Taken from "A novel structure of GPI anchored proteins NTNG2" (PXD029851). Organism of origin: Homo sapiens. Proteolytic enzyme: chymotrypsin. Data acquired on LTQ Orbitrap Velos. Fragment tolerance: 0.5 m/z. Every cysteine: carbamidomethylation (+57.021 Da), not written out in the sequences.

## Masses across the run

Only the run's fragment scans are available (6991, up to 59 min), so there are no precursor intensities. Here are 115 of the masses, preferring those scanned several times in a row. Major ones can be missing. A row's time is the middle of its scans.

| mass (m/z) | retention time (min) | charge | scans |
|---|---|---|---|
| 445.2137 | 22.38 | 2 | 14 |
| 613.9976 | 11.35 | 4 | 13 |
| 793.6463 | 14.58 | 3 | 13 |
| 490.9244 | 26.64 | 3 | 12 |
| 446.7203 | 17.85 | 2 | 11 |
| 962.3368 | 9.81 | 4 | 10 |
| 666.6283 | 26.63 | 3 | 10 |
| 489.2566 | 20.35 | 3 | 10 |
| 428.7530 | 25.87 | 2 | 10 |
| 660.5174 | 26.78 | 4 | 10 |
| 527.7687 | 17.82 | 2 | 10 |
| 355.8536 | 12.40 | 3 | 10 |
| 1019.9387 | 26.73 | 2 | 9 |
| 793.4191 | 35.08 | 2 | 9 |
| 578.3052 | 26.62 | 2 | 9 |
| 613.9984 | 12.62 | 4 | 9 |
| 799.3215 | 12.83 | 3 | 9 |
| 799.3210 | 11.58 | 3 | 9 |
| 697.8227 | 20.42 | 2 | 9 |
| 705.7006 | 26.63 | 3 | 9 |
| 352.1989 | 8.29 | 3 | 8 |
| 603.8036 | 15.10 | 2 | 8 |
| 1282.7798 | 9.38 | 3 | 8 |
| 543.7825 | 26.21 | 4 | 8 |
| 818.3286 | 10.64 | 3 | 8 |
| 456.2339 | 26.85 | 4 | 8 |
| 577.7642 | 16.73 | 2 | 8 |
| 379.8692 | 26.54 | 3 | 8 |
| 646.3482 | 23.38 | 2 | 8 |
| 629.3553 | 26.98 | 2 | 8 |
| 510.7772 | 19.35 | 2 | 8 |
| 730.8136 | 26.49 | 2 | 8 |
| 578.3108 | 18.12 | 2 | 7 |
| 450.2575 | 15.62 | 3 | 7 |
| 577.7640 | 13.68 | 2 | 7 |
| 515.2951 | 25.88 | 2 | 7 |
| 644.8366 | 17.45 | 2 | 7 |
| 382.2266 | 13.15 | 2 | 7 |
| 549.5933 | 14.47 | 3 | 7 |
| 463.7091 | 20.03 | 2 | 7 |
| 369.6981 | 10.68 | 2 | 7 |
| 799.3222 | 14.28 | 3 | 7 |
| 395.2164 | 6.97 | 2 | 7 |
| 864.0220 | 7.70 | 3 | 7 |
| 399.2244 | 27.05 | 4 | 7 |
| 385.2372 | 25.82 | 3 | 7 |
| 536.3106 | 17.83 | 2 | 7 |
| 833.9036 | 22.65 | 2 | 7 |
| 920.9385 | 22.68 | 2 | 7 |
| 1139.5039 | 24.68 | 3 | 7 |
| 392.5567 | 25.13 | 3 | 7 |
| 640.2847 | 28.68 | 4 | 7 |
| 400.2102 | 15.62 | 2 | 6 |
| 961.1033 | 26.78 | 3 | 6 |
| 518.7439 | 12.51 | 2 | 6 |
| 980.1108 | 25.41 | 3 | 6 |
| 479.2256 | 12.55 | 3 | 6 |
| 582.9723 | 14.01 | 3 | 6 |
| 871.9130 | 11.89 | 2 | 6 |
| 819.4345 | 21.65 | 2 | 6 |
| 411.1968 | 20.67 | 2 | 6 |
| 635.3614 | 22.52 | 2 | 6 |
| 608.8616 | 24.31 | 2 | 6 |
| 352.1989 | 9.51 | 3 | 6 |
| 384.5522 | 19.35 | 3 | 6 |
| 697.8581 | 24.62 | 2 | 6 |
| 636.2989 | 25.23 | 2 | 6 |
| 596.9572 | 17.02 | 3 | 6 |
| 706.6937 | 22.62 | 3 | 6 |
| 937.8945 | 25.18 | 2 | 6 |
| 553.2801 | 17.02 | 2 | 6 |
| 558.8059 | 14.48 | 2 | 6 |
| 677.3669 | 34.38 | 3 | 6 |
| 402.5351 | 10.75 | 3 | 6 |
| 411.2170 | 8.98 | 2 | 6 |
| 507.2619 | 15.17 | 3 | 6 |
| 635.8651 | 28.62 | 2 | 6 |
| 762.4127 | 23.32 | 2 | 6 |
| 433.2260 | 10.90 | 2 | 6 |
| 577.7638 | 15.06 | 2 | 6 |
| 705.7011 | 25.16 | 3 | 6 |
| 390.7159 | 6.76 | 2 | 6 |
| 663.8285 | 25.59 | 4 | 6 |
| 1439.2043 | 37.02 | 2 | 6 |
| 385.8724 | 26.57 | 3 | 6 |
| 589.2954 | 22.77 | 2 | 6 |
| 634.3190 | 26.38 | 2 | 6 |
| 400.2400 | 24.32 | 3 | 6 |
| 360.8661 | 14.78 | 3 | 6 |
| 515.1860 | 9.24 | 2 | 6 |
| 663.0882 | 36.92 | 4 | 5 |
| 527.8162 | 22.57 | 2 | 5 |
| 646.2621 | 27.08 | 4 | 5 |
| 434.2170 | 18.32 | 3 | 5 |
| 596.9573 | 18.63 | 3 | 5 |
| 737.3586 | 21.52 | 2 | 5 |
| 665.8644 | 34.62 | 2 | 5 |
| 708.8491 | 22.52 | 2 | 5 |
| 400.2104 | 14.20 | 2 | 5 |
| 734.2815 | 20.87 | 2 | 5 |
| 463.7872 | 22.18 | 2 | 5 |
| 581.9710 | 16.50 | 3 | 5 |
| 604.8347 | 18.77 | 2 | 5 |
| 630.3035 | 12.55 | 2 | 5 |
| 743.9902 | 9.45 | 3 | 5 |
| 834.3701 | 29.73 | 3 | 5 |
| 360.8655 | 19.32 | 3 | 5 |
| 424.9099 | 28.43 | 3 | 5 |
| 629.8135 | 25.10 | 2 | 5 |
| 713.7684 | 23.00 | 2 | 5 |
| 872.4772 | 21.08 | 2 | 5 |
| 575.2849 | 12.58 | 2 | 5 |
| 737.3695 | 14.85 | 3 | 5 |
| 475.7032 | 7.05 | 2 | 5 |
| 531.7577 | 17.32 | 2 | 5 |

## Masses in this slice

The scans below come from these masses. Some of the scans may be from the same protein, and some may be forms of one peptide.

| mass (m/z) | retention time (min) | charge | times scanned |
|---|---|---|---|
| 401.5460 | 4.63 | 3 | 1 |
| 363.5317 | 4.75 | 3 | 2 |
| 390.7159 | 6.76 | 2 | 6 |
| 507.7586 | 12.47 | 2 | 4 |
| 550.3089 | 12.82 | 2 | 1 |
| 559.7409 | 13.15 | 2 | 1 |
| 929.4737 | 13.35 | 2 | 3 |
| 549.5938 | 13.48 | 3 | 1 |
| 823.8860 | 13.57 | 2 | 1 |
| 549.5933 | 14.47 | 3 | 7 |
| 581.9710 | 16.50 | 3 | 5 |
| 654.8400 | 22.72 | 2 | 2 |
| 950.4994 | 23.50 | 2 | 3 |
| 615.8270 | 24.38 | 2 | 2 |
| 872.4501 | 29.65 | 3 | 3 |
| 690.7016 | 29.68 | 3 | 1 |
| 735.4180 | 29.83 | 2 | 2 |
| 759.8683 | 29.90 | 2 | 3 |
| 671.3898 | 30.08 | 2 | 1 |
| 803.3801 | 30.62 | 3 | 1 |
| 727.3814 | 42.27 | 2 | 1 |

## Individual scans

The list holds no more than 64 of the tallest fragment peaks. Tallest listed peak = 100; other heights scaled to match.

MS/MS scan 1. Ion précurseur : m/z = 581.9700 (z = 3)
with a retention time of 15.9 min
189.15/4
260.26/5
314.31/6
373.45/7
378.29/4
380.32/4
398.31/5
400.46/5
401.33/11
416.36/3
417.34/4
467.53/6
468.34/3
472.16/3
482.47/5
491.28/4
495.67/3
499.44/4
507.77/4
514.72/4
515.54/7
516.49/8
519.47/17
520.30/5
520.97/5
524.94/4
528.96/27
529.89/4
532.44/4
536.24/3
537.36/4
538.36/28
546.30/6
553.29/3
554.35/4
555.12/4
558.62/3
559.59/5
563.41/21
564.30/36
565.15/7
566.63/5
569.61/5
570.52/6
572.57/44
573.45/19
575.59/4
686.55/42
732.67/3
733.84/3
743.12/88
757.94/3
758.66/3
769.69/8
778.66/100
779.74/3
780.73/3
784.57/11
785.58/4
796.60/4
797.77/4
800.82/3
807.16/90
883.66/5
Proposed peptide: NDSQRQATKDAGVIAGL [very strong]
From: Heat shock 70 kDa protein 1A (HSPA1A, P0DMV8) (or a close relative)
Ions assigned:
y2: 189.15
y3: 260.26
b15³⁺: 519.47
y12-H2O²⁺: 563.41
y12²⁺: 572.57
b13²⁺: 686.55
b14²⁺: 743.12
y15²⁺: 757.94
b15²⁺: 778.66
b16²⁺: 807.16

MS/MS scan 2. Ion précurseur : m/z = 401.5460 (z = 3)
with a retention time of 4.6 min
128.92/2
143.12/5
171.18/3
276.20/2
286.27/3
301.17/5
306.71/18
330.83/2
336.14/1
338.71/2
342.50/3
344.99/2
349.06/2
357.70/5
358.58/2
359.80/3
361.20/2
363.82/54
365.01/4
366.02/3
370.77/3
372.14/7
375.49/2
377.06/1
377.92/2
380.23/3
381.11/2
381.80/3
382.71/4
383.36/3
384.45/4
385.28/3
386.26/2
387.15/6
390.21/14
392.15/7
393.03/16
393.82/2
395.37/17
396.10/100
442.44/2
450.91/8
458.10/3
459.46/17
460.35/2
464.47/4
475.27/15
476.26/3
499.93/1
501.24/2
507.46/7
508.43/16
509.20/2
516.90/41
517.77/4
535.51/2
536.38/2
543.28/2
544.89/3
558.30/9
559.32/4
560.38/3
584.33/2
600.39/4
Proposed peptide: GLDRTGKGERN [very strong]
From: Heat shock 70 kDa protein 1A (HSPA1A, P0DMV8)
Ions assigned:
a2: 143.12
b2: 171.18
b3: 286.27
y8³⁺: 306.71
b8²⁺: 393.03
y8²⁺: 459.46
y4: 475.27
y4 13C: 476.26
y9²⁺: 516.90
b6: 600.39

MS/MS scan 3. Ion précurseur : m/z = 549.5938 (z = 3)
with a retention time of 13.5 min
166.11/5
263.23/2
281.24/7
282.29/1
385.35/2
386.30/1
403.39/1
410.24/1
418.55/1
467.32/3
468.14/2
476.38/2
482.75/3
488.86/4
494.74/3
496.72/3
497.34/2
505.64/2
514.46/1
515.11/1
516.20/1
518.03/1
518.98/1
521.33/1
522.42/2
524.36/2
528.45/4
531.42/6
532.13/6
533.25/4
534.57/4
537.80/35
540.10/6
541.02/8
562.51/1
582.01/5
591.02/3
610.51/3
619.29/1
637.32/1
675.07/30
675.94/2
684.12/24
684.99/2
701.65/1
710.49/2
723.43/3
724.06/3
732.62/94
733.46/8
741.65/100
Proposed peptide: EVKATAGDTHLGGEDF [very strong]
From: Heat shock 70 kDa protein 1A (HSPA1A, P0DMV8) (or a close relative)
Ions assigned:
y1: 166.11
y2: 281.24
y4: 467.32
b12²⁺: 591.02
b14-H2O²⁺: 675.07
b14²⁺: 684.12
b15-H2O²⁺: 732.62
b15²⁺: 741.65

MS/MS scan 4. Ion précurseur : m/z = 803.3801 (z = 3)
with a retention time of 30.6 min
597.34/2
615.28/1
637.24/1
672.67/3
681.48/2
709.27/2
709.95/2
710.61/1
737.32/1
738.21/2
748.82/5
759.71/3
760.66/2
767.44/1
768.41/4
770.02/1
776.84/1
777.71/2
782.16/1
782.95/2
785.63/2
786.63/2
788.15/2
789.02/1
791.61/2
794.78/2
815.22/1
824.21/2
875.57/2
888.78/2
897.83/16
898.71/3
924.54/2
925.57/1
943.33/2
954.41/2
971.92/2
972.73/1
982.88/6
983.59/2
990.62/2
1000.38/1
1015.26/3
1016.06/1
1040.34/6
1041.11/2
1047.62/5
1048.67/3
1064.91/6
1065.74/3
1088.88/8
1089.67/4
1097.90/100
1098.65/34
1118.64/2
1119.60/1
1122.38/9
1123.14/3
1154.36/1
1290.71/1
Proposed peptide: TIDDGIFEVKATAGDTHLGGEDF [very strong]
From: Heat shock 70 kDa protein 1A (HSPA1A, P0DMV8) (or a close relative)
Ions assigned:
b13²⁺: 681.48
y15²⁺: 759.71
y16²⁺: 824.21
y17²⁺: 897.83
y10: 1047.62
y10 13C: 1048.67
y21²⁺: 1097.90
b22²⁺: 1122.38

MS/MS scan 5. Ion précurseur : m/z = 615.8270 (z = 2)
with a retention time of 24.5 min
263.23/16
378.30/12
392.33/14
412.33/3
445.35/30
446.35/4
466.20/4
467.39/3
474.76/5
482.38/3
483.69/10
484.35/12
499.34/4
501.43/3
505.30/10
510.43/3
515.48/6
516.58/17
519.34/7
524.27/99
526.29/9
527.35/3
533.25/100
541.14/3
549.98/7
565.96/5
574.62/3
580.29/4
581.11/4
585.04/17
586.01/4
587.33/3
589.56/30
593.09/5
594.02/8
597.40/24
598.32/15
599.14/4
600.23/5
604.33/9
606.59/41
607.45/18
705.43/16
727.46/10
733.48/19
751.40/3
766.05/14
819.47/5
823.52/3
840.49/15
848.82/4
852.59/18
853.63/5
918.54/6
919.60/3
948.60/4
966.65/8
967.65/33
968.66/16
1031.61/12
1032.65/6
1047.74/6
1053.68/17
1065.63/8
Proposed peptide: QVALNPQNTVF [strong]
From: Heat shock 70 kDa protein 1A (HSPA1A, P0DMV8)
Ions assigned:
b4: 412.33
b5: 526.29
b5 13C: 527.35
precursor-H2O²⁺: 606.59
y6: 705.43
b7-H2O: 733.48
b7: 751.40
y7: 819.47
b9-H2O: 948.60
b9: 966.65
b10: 1065.63

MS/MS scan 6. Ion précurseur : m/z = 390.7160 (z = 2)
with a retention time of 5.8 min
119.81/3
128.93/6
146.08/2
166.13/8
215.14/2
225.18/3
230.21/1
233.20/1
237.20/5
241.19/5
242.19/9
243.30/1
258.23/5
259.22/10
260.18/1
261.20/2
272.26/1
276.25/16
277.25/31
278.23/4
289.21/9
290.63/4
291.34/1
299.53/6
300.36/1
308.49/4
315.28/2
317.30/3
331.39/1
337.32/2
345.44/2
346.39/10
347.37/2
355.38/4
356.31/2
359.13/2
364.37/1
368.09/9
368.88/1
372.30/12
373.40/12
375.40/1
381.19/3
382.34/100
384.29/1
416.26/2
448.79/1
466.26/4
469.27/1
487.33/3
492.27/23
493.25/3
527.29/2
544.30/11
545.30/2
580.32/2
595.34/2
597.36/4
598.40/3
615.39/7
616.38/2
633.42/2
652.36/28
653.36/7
Proposed peptide: KGETKAF [very strong]
From: Heat shock 70 kDa protein 1A (HSPA1A, P0DMV8)
Ions assigned:
y1: 166.13
y2: 237.20
y5-H2O²⁺: 289.21
y4: 466.26
b5-NH3: 527.29
b5: 544.30
b5 13C: 545.30
y5: 595.34
b6-H2O: 597.36
b6: 615.39
b6 13C: 616.38
y6: 652.36
y6 13C: 653.36

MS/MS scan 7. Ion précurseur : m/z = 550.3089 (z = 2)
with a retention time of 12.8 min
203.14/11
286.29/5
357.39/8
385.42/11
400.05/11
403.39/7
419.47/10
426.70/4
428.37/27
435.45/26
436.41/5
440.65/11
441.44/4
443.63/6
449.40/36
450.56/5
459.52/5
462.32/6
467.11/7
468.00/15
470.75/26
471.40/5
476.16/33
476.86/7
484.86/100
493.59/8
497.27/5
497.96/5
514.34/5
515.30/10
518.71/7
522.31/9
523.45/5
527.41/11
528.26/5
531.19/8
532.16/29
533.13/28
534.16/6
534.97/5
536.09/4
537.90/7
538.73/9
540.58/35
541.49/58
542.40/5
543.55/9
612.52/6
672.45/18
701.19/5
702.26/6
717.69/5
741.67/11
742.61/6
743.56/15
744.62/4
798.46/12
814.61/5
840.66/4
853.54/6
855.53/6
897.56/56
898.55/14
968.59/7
Proposed peptide: IGDAAKNQVAL [very strong]
From: Heat shock 70 kDa protein 1A (HSPA1A, P0DMV8)
Ions assigned:
y2: 203.14
b3: 286.29
b5: 428.37
b9²⁺: 449.40
b10²⁺ or y10-H2O²⁺: 484.86
y5-NH3: 527.41
precursor-H2O²⁺: 541.49
y6: 672.45
y7: 743.56
y7 13C: 744.62
b8: 798.46
y8: 814.61
b9: 897.56
b9 13C: 898.55

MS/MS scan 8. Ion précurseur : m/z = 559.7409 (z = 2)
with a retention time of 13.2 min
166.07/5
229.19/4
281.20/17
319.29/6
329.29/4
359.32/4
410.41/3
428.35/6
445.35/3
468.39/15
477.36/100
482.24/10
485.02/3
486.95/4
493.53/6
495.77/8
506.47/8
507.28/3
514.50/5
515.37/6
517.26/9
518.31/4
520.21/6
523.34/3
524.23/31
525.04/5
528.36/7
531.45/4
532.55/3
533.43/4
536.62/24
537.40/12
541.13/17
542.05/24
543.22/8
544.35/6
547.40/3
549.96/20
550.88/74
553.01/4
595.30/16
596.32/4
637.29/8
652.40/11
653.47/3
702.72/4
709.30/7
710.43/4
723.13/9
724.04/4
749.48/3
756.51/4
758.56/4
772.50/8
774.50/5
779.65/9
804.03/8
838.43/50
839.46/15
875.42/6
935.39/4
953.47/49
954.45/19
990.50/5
Against scan 3, this peptide measures about 528.29 Da lighter. The peaks in common include scan 3's y1 and y2. Moved by the same mass, divided by the ion's charge: that scan's b15²⁺ to 477.36 (b10²⁺ here).
Proposed peptide: AGDTHLGGEDF [very strong]
From: Heat shock 70 kDa protein 1A (HSPA1A, P0DMV8) (or a close relative)
Ions assigned:
y1: 166.07
y2: 281.20
b10-H2O²⁺: 468.39
b10²⁺: 477.36
b5: 482.24
y9²⁺: 495.77
y5: 524.23
y5 13C: 525.04
precursor-H2O²⁺: 550.88
b6: 595.30
b6 13C: 596.32
y6: 637.29
b7: 652.40
b7 13C: 653.47
b8: 709.30
b8 13C: 710.43
y7: 774.50
b9: 838.43
b9 13C: 839.46
y8: 875.42
b10-H2O: 935.39
b10: 953.47
b10 13C: 954.45
y9: 990.50

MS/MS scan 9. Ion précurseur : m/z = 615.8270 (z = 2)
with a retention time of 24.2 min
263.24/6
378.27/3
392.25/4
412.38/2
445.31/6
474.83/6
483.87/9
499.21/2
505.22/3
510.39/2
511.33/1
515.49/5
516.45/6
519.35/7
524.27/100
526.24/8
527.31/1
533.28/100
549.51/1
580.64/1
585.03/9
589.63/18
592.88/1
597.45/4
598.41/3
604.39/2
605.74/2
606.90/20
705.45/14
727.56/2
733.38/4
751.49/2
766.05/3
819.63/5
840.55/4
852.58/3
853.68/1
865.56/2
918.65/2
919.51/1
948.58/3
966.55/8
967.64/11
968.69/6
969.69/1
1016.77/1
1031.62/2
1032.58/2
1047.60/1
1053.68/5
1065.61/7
Same precursor as scan 5 and at about the same time. Shared peaks include that scan's b5, b7, b9, b10 and y6.
Proposed peptide: QVALNPQNTVF [strong]
From: Heat shock 70 kDa protein 1A (HSPA1A, P0DMV8)
Ions assigned:
b5: 526.24
b5 13C: 527.31
precursor-H2O²⁺: 606.90
y6: 705.45
b7-H2O: 733.38
b7: 751.49
b9-H2O: 948.58
b9: 966.55
b10-H2O: 1047.60
b10: 1065.61

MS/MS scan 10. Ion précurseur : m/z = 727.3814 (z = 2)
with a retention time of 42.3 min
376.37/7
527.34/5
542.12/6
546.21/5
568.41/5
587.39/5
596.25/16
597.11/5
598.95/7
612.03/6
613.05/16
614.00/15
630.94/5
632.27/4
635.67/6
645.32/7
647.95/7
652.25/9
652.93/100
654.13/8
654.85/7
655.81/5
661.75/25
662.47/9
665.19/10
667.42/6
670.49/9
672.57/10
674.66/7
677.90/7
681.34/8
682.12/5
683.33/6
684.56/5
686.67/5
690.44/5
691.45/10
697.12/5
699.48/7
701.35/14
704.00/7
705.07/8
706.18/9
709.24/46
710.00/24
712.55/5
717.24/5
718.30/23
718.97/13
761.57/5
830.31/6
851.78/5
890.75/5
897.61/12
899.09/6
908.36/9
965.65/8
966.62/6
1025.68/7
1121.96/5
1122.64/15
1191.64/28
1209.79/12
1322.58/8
Proposed peptide: IFDLGGGTFDVSIL [very strong]
From: Heat shock 70 kDa protein 1A (HSPA1A, P0DMV8) (or a close relative)
Ions assigned:
b3: 376.37
precursor-H2O²⁺: 718.30
b8: 761.57
y9 or b9: 908.36
y10: 965.65
y10 13C: 966.62
b11: 1122.64
b12-H2O: 1191.64
b12: 1209.79

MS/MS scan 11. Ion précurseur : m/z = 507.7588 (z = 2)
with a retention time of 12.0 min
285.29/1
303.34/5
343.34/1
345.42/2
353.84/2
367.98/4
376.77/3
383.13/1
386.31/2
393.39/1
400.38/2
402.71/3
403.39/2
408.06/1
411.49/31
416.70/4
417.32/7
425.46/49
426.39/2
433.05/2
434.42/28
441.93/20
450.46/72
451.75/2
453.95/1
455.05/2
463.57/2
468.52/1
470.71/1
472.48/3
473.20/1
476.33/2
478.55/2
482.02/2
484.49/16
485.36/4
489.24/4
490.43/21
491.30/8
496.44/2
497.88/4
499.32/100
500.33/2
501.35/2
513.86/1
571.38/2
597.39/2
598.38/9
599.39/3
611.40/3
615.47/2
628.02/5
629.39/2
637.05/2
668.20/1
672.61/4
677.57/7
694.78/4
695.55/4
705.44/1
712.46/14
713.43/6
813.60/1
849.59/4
Proposed peptide: DNRLVNHF [very strong]
From: Heat shock 70 kDa protein 1A (HSPA1A, P0DMV8) (or a close relative)
Ions assigned:
y2: 303.34
y3: 417.32
b7²⁺: 425.46
y7²⁺: 450.46
b5: 598.38
b5 13C: 599.39
y5-H2O: 611.40
b6-NH3: 695.55
b6: 712.46
b6 13C: 713.43
b7: 849.59

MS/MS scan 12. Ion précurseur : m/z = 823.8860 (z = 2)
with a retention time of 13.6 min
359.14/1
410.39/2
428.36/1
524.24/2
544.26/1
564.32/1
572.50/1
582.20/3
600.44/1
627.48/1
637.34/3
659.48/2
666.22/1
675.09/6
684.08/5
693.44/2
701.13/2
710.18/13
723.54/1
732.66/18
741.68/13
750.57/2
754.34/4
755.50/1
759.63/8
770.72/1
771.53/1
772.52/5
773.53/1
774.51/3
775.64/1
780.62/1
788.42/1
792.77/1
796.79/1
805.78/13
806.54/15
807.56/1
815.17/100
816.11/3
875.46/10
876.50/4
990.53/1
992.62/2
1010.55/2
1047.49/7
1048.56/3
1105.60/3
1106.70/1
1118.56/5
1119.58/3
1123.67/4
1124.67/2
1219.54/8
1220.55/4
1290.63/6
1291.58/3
Compared with scan 8, this peptide measures about 528.29 Da heavier. Shared peaks include that scan's y6, y7 and y8. Moved by the same mass, divided by the ion's charge: that scan's b5 to 1010.55 (b10 here), b6 to 1123.67 (b11 here), b10²⁺ to 741.68 (b15²⁺ here), y9²⁺ to 759.63 (y15²⁺ here).
Proposed peptide: EVKATAGDTHLGGEDF [very strong]
From: Heat shock 70 kDa protein 1A (HSPA1A, P0DMV8) (or a close relative)
Ions assigned:
y6: 637.34
b14²⁺: 684.08
y14²⁺: 710.18
b15²⁺: 741.68
b8-H2O: 754.34
y15²⁺: 759.63
b8: 772.52
b8 13C: 773.53
y7: 774.51
y7 13C: 775.64
precursor-H2O²⁺: 815.17
y8: 875.46
y8 13C: 876.50
b10: 1010.55
y10: 1047.49
y10 13C: 1048.56
b11-H2O: 1105.60
y11: 1118.56
y11 13C: 1119.58
b11: 1123.67
b11 13C: 1124.67
y12: 1219.54
y12 13C: 1220.55
y13: 1290.63
y13 13C: 1291.58

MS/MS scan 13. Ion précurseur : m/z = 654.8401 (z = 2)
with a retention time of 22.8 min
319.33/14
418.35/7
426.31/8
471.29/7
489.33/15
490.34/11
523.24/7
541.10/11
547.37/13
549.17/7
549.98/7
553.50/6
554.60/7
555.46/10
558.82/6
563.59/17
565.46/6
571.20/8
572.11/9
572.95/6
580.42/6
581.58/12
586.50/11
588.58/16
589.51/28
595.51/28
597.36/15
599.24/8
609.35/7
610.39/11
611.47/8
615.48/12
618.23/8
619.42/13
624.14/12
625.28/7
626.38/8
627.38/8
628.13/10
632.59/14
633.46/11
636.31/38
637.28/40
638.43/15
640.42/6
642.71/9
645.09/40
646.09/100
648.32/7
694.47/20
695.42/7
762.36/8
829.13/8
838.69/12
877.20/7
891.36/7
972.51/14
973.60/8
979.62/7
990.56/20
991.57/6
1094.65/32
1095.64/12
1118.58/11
Proposed peptide: TIDDGIFEVKAT [very strong]
From: Heat shock 70 kDa protein 1A (HSPA1A, P0DMV8) (or a close relative)
Ions assigned:
y3: 319.33
y4: 418.35
y5: 547.37
b11²⁺ or y11-H2O²⁺: 595.51
b6-H2O: 597.36
b6: 615.48
precursor-H2O²⁺: 646.09
y6: 694.47
y6 13C: 695.42
b7: 762.36
b8: 891.36
b9-H2O: 972.51
b9-H2O 13C: 973.60
y9: 979.62
b9: 990.56
b9 13C: 991.57
y10: 1094.65
y10 13C: 1095.64
b10: 1118.58

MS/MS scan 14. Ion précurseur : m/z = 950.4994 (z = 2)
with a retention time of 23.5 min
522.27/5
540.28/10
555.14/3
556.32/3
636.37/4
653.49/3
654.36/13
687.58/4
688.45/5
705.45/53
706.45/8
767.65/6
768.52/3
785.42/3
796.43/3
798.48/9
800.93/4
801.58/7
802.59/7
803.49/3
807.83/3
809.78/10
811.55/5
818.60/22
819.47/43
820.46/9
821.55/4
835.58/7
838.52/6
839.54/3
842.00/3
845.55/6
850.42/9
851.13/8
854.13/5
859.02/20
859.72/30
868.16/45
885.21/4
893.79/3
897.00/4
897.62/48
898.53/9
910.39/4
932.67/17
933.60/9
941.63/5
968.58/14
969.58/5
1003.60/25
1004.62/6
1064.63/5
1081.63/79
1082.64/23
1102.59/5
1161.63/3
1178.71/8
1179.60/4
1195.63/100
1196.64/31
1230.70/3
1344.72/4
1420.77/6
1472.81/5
Relative to scan 5, this peptide measures about 669.34 Da heavier. Shared peaks include scan 5's y6 and y7. Moved by the same mass: scan 5's b4 to 1081.63 (b11 here), b5 to 1195.63 (b12 here), b7 to 1420.77 (b14 here).
Proposed peptide: IGDAAKNQVALNPQNTVF [very strong]
From: Heat shock 70 kDa protein 1A (HSPA1A, P0DMV8)
Ions assigned:
b6: 556.32
b7-NH3: 653.49
y6-NH3: 688.45
y6: 705.45
y6 13C: 706.45
b8: 798.48
b16²⁺: 818.60
y7: 819.47
y7 13C: 820.46
b17-H2O²⁺: 859.02
b17²⁺: 868.16
b9: 897.62
b9 13C: 898.53
y8: 932.67
y8 13C: 933.60
precursor-H2O²⁺: 941.63
b10: 968.58
b10 13C: 969.58
y9: 1003.60
y9 13C: 1004.62
b11-NH3: 1064.63
b11: 1081.63
b11 13C: 1082.64
y10: 1102.59
b12-NH3: 1178.71
b12-NH3 13C: 1179.60
b12: 1195.63
b12 13C: 1196.64
y11: 1230.70
y12: 1344.72
b14: 1420.77
y13: 1472.81

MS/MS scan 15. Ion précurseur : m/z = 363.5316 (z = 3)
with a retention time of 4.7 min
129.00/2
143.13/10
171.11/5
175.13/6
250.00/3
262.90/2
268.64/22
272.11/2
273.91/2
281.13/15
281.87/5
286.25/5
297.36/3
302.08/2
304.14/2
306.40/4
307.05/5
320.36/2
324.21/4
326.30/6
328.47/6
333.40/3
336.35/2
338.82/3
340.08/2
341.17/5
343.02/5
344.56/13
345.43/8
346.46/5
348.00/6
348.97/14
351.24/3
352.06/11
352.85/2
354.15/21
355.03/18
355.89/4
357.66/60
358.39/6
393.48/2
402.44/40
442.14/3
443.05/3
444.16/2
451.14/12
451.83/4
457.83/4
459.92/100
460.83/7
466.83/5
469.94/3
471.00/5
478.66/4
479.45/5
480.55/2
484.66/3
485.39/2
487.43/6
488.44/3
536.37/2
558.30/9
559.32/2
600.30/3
Compared with scan 2, the neutral mass is about 114.04 Da lighter. Recurring here: scan 2's b2 and b6. Shifted by that mass, divided by the ion's charge: scan 2's y8²⁺ to 402.44 (y7²⁺ here), y8³⁺ to 268.64 (y7³⁺ here), y9²⁺ to 459.92 (y8²⁺ here).
Proposed peptide: GLDRTGKGER [very strong]
From: Heat shock 70 kDa protein 1A (HSPA1A, P0DMV8)
Ions assigned:
a2: 143.13
b2: 171.11
y1: 175.13
y7³⁺: 268.64
y2: 304.14
y9³⁺: 344.56
precursor-H2O³⁺: 357.66
y7²⁺: 402.44
y8-H2O²⁺ or y8-NH3²⁺: 451.14
y8²⁺: 459.92
b6: 600.30

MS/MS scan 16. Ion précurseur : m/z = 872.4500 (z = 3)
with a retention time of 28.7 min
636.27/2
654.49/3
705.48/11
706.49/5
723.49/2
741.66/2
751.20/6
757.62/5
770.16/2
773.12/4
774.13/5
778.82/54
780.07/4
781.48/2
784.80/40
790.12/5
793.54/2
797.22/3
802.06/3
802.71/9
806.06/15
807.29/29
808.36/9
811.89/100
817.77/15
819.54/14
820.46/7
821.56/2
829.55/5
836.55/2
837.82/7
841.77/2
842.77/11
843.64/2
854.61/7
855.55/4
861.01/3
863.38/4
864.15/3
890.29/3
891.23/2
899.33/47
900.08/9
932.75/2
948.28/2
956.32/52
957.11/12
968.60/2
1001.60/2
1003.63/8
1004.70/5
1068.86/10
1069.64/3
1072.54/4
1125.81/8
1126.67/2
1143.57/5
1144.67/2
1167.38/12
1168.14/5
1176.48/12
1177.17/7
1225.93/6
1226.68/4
Compared with scan 14, this peptide measures about 715.34 Da heavier. Shared peaks include that scan's y6, y7 and y9. Shifted by that mass, divided by the ion's charge: scan 14's b16²⁺ to 1176.48 (b22²⁺ here).
Proposed peptide: TDTERLIGDAAKNQVALNPQNTVF [very strong]
From: Heat shock 70 kDa protein 1A (HSPA1A, P0DMV8)
Ions assigned:
y6: 705.48
y6 13C: 706.49
b22³⁺: 784.80
b15²⁺: 807.29
b23³⁺: 817.77
y7: 819.54
y7 13C: 820.46
b7: 829.55
b16²⁺: 842.77
b17²⁺: 899.33
b18²⁺: 956.32
b9: 1001.60
y9: 1003.63
b20²⁺: 1068.86
b10: 1072.54
b11: 1143.57
b11 13C: 1144.67
b22-H2O²⁺: 1167.38
b22²⁺: 1176.48

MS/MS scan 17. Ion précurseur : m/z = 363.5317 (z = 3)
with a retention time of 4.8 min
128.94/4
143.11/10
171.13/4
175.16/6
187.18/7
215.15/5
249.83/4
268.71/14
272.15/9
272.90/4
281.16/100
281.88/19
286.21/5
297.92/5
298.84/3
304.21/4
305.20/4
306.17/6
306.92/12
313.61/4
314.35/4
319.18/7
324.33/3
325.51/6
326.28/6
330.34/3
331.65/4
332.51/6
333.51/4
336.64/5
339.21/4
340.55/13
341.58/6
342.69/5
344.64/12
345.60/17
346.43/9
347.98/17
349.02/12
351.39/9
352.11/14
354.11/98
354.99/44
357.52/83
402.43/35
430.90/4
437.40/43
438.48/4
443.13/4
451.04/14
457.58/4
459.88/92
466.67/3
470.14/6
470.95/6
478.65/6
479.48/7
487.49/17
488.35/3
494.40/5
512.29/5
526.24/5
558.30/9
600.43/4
The same precursor as scan 15 and at about the same time. Recurring here: that scan's b2, b6, y1, y2, y7²⁺, y7³⁺, y8²⁺ and y9³⁺.
Proposed peptide: GLDRTGKGER [very strong]
From: Heat shock 70 kDa protein 1A (HSPA1A, P0DMV8)
Ions assigned:
a2: 143.11
b2: 171.13
y1: 175.16
y7³⁺: 268.71
b5²⁺: 272.15
y2: 304.21
y8³⁺: 306.92
y9³⁺: 344.64
precursor-H2O³⁺: 357.52
y7²⁺: 402.43
y8²⁺: 459.88
b6: 600.43

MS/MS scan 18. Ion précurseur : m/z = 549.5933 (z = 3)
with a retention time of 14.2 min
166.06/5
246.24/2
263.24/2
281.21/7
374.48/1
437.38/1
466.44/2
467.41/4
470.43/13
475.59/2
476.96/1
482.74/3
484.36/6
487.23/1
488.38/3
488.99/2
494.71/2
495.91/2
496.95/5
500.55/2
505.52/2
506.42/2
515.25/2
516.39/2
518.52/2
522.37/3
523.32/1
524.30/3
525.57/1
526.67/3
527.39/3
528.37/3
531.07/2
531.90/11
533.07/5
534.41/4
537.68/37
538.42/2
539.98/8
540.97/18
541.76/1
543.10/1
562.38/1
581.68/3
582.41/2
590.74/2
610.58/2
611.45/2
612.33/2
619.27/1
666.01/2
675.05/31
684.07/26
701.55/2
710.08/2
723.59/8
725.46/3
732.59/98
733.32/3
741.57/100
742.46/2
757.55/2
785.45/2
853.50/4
The same precursor as scan 3. The peaks in common include scan 3's b14²⁺, b15²⁺, y1, y2 and y4.
Proposed peptide: EVKATAGDTHLGGEDF [very strong]
From: Heat shock 70 kDa protein 1A (HSPA1A, P0DMV8) (or a close relative)
Ions assigned:
y1: 166.06
y2: 281.21
y4: 467.41
b14-H2O²⁺: 675.05
b14²⁺: 684.07
b15-H2O²⁺: 732.59
b15²⁺: 741.57

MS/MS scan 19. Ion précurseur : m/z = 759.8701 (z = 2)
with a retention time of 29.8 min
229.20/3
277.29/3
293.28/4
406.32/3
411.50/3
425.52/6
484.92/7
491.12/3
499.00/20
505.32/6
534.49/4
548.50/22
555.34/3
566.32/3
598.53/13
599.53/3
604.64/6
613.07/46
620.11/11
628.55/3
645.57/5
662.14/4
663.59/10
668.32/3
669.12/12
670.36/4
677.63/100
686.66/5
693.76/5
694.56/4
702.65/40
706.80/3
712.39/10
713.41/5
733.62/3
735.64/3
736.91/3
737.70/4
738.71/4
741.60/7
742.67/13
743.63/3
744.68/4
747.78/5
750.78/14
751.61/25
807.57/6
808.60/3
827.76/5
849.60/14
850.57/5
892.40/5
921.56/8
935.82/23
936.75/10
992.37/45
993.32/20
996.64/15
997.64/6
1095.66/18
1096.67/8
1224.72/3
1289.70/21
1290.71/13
Against scan 11, this peptide measures about 504.22 Da heavier. The peaks in common include scan 11's b5, b6 and b7. Moved by the same mass, divided by the ion's charge: scan 11's b7²⁺ to 677.63 (b11²⁺ here), y2 to 807.57 (y6 here), y3 to 921.56 (y7 here), y7²⁺ to 702.65 (y11²⁺ here).
Proposed peptide: DNRLVNHFVEEF [very strong]
From: Heat shock 70 kDa protein 1A (HSPA1A, P0DMV8)
Ions assigned:
y2-H2O: 277.29
y3-H2O: 406.32
b8²⁺: 499.00
y4-H2O: 505.32
b9²⁺: 548.50
b5: 598.53
b5 13C: 599.53
b10²⁺: 613.07
y10²⁺: 645.57
b11²⁺: 677.63
y11²⁺: 702.65
b6: 712.39
b6 13C: 713.41
precursor-H2O²⁺: 750.78
y6: 807.57
y6 13C: 808.60
b7: 849.60
b7 13C: 850.57
y7: 921.56
b8: 996.64
b8 13C: 997.64
b9: 1095.66
b9 13C: 1096.67
b10: 1224.72
y10: 1289.70
y10 13C: 1290.71

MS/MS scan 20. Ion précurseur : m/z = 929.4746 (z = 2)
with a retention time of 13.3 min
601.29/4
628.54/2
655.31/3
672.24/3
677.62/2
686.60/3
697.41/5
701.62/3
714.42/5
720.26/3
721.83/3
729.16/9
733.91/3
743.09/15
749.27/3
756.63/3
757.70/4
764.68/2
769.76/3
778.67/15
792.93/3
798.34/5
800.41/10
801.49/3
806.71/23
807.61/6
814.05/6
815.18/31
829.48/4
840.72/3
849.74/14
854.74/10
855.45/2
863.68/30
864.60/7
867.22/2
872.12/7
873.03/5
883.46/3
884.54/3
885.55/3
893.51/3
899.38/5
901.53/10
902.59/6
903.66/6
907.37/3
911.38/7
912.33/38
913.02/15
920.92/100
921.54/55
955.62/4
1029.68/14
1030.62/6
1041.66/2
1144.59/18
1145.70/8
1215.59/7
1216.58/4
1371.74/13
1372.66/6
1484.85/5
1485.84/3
Compared with scan 1, the neutral mass is about 114.05 Da heavier. Recurring here: scan 1's b14²⁺ and b15²⁺. Moved by the same mass, divided by the ion's charge: scan 1's y15²⁺ to 815.18 (y16²⁺ here).
Proposed peptide: NDSQRQATKDAGVIAGLN [very strong]
From: Heat shock 70 kDa protein 1A (HSPA1A, P0DMV8) (or a close relative)
Ions assigned:
b5: 601.29
y8-NH3: 697.41
y8: 714.42
b14²⁺: 743.09
b15²⁺: 778.67
b7: 800.41
b7 13C: 801.49
y16²⁺: 815.18
y9: 829.48
b17²⁺ or y17-H2O²⁺: 863.68
b8-H2O: 883.46
b8-NH3: 884.54
b8: 901.53
b8 13C: 902.59
precursor-H2O²⁺: 920.92
b9: 1029.68
b9 13C: 1030.62
y11-NH3: 1041.66
b10: 1144.59
b10 13C: 1145.70
b11: 1215.59
b11 13C: 1216.58
b13: 1371.74
b13 13C: 1372.66
b14: 1484.85
b14 13C: 1485.84

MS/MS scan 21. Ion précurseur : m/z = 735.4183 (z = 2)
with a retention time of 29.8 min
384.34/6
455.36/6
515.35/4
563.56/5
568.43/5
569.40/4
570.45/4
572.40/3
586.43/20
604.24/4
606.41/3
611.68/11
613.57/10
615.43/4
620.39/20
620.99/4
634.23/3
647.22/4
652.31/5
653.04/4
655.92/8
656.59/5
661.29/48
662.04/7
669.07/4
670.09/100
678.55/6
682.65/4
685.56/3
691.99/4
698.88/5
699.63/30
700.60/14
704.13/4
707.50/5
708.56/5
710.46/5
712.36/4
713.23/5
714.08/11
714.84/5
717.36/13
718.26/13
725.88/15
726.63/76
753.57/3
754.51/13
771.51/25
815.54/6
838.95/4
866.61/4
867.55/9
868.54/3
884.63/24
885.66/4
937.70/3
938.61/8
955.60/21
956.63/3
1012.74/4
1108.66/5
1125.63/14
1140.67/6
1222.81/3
Proposed peptide: QATKDAGVIAGLNVL [very strong]
From: Heat shock 70 kDa protein 1A (HSPA1A, P0DMV8) (or a close relative)
Ions assigned:
y5: 515.35
y6-H2O: 568.43
y6: 586.43
b6: 615.43
b13²⁺: 620.39
b14²⁺: 670.09
y7: 699.63
y7 13C: 700.60
precursor-H2O²⁺: 726.63
b8-H2O: 753.57
b8-NH3: 754.51
b8: 771.51
b9-H2O: 866.61
b9-NH3: 867.55
b9-NH3 13C: 868.54
b9: 884.63
b9 13C: 885.66
b10-NH3: 938.61
b10: 955.60
b10 13C: 956.63
b11: 1012.74
b12-NH3: 1108.66
b12: 1125.63
b13-NH3: 1222.81

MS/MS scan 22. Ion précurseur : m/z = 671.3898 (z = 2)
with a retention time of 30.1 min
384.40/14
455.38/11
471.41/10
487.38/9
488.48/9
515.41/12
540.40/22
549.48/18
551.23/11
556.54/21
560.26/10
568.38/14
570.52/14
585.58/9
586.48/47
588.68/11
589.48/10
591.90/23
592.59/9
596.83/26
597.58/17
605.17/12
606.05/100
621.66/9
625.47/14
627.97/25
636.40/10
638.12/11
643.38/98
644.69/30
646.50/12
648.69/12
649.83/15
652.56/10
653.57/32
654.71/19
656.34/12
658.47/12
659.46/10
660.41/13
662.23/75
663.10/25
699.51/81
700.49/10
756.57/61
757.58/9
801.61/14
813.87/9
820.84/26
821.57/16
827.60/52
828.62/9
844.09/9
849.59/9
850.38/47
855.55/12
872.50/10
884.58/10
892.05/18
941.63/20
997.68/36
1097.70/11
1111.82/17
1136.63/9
Compared with scan 21, the neutral mass is about 128.06 Da lighter. Recurring here: that scan's y5, y6 and y7. Moved by the same mass: scan 21's b6 to 487.38 (b5 here), b8 to 643.38 (b7 here), b9 to 756.57 (b8 here), b10 to 827.60 (b9 here), b11 to 884.58 (b10 here).
Proposed peptide: ATKDAGVIAGLNVL [very strong]
From: Heat shock 70 kDa protein 1A (HSPA1A, P0DMV8) (or a close relative)
Ions assigned:
b5: 487.38
y5: 515.41
y12²⁺: 585.58
y6: 586.48
b13²⁺: 606.05
b7-H2O: 625.47
b7: 643.38
precursor-H2O²⁺: 662.23
y7: 699.51
y7 13C: 700.49
b8: 756.57
b8 13C: 757.58
b9: 827.60
b9 13C: 828.62
y9: 855.55
b10: 884.58
b11: 997.68

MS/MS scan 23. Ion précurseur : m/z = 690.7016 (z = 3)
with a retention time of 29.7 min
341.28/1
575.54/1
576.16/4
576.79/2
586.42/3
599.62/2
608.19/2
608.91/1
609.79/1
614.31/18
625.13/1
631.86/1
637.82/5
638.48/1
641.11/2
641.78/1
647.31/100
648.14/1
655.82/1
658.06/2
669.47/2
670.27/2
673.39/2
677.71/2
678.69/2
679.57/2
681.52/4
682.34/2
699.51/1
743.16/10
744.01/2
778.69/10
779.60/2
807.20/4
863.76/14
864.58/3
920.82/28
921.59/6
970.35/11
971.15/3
Relative to scan 1, the neutral mass is about 326.19 Da heavier. The peaks in common include that scan's b14²⁺, b15²⁺ and b16²⁺. Shifted by that mass: that scan's y3 to 586.42 (y6 here).
Proposed peptide: NDSQRQATKDAGVIAGLNVL [strong]
From: Heat shock 70 kDa protein 1A (HSPA1A, P0DMV8) (or a close relative)
Ions assigned:
y6: 586.42
b18³⁺ or y18³⁺: 614.31
b19³⁺: 647.31
y7-H2O: 681.52
b14²⁺: 743.16
b15²⁺: 778.69
b16²⁺: 807.20
b17²⁺: 863.76
b18²⁺ or y18²⁺: 920.82
b19²⁺: 970.35

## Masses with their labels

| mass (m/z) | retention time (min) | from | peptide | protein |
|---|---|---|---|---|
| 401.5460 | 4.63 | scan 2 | GLDRTGKGERN | HSPA1A |
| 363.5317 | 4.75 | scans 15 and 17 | GLDRTGKGER | HSPA1A |
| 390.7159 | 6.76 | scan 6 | KGETKAF | HSPA1A |
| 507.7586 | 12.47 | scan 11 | DNRLVNHF | HSPA1A (or a close relative) |
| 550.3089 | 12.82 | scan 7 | IGDAAKNQVAL | HSPA1A |
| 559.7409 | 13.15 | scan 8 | AGDTHLGGEDF | HSPA1A (or a close relative) |
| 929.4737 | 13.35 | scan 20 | NDSQRQATKDAGVIAGLN | HSPA1A (or a close relative) |
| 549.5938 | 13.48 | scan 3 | EVKATAGDTHLGGEDF | HSPA1A (or a close relative) |
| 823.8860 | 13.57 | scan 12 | EVKATAGDTHLGGEDF | HSPA1A (or a close relative) |
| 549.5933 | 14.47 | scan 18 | EVKATAGDTHLGGEDF | HSPA1A (or a close relative) |
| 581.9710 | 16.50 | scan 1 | NDSQRQATKDAGVIAGL | HSPA1A (or a close relative) |
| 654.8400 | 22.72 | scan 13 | TIDDGIFEVKAT | HSPA1A (or a close relative) |
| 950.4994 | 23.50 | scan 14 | IGDAAKNQVALNPQNTVF | HSPA1A |
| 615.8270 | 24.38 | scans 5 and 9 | QVALNPQNTVF | HSPA1A |
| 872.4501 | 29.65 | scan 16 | TDTERLIGDAAKNQVALNPQNTVF | HSPA1A |
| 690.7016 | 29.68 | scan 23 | NDSQRQATKDAGVIAGLNVL | HSPA1A (or a close relative) |
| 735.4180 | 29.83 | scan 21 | QATKDAGVIAGLNVL | HSPA1A (or a close relative) |
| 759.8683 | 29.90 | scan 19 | DNRLVNHFVEEF | HSPA1A |
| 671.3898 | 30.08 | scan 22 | ATKDAGVIAGLNVL | HSPA1A (or a close relative) |
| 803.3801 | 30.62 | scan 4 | TIDDGIFEVKATAGDTHLGGEDF | HSPA1A (or a close relative) |
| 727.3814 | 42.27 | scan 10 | IFDLGGGTFDVSIL | HSPA1A (or a close relative) |

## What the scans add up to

- Scans 1, 2, 3, 4, 5, 6, 7, 8, 9, 10, 11, 12, 13, 14, 15, 16, 17, 18, 19, 20, 21, 22 and 23: 19 peptides of Heat shock 70 kDa protein 1A (HSPA1A, P0DMV8). These scans cover residues 45-68, 108-114, 151-170, 184-194 and 197-245 of its 641 residues. 11 of the peptides could also come from a close relative.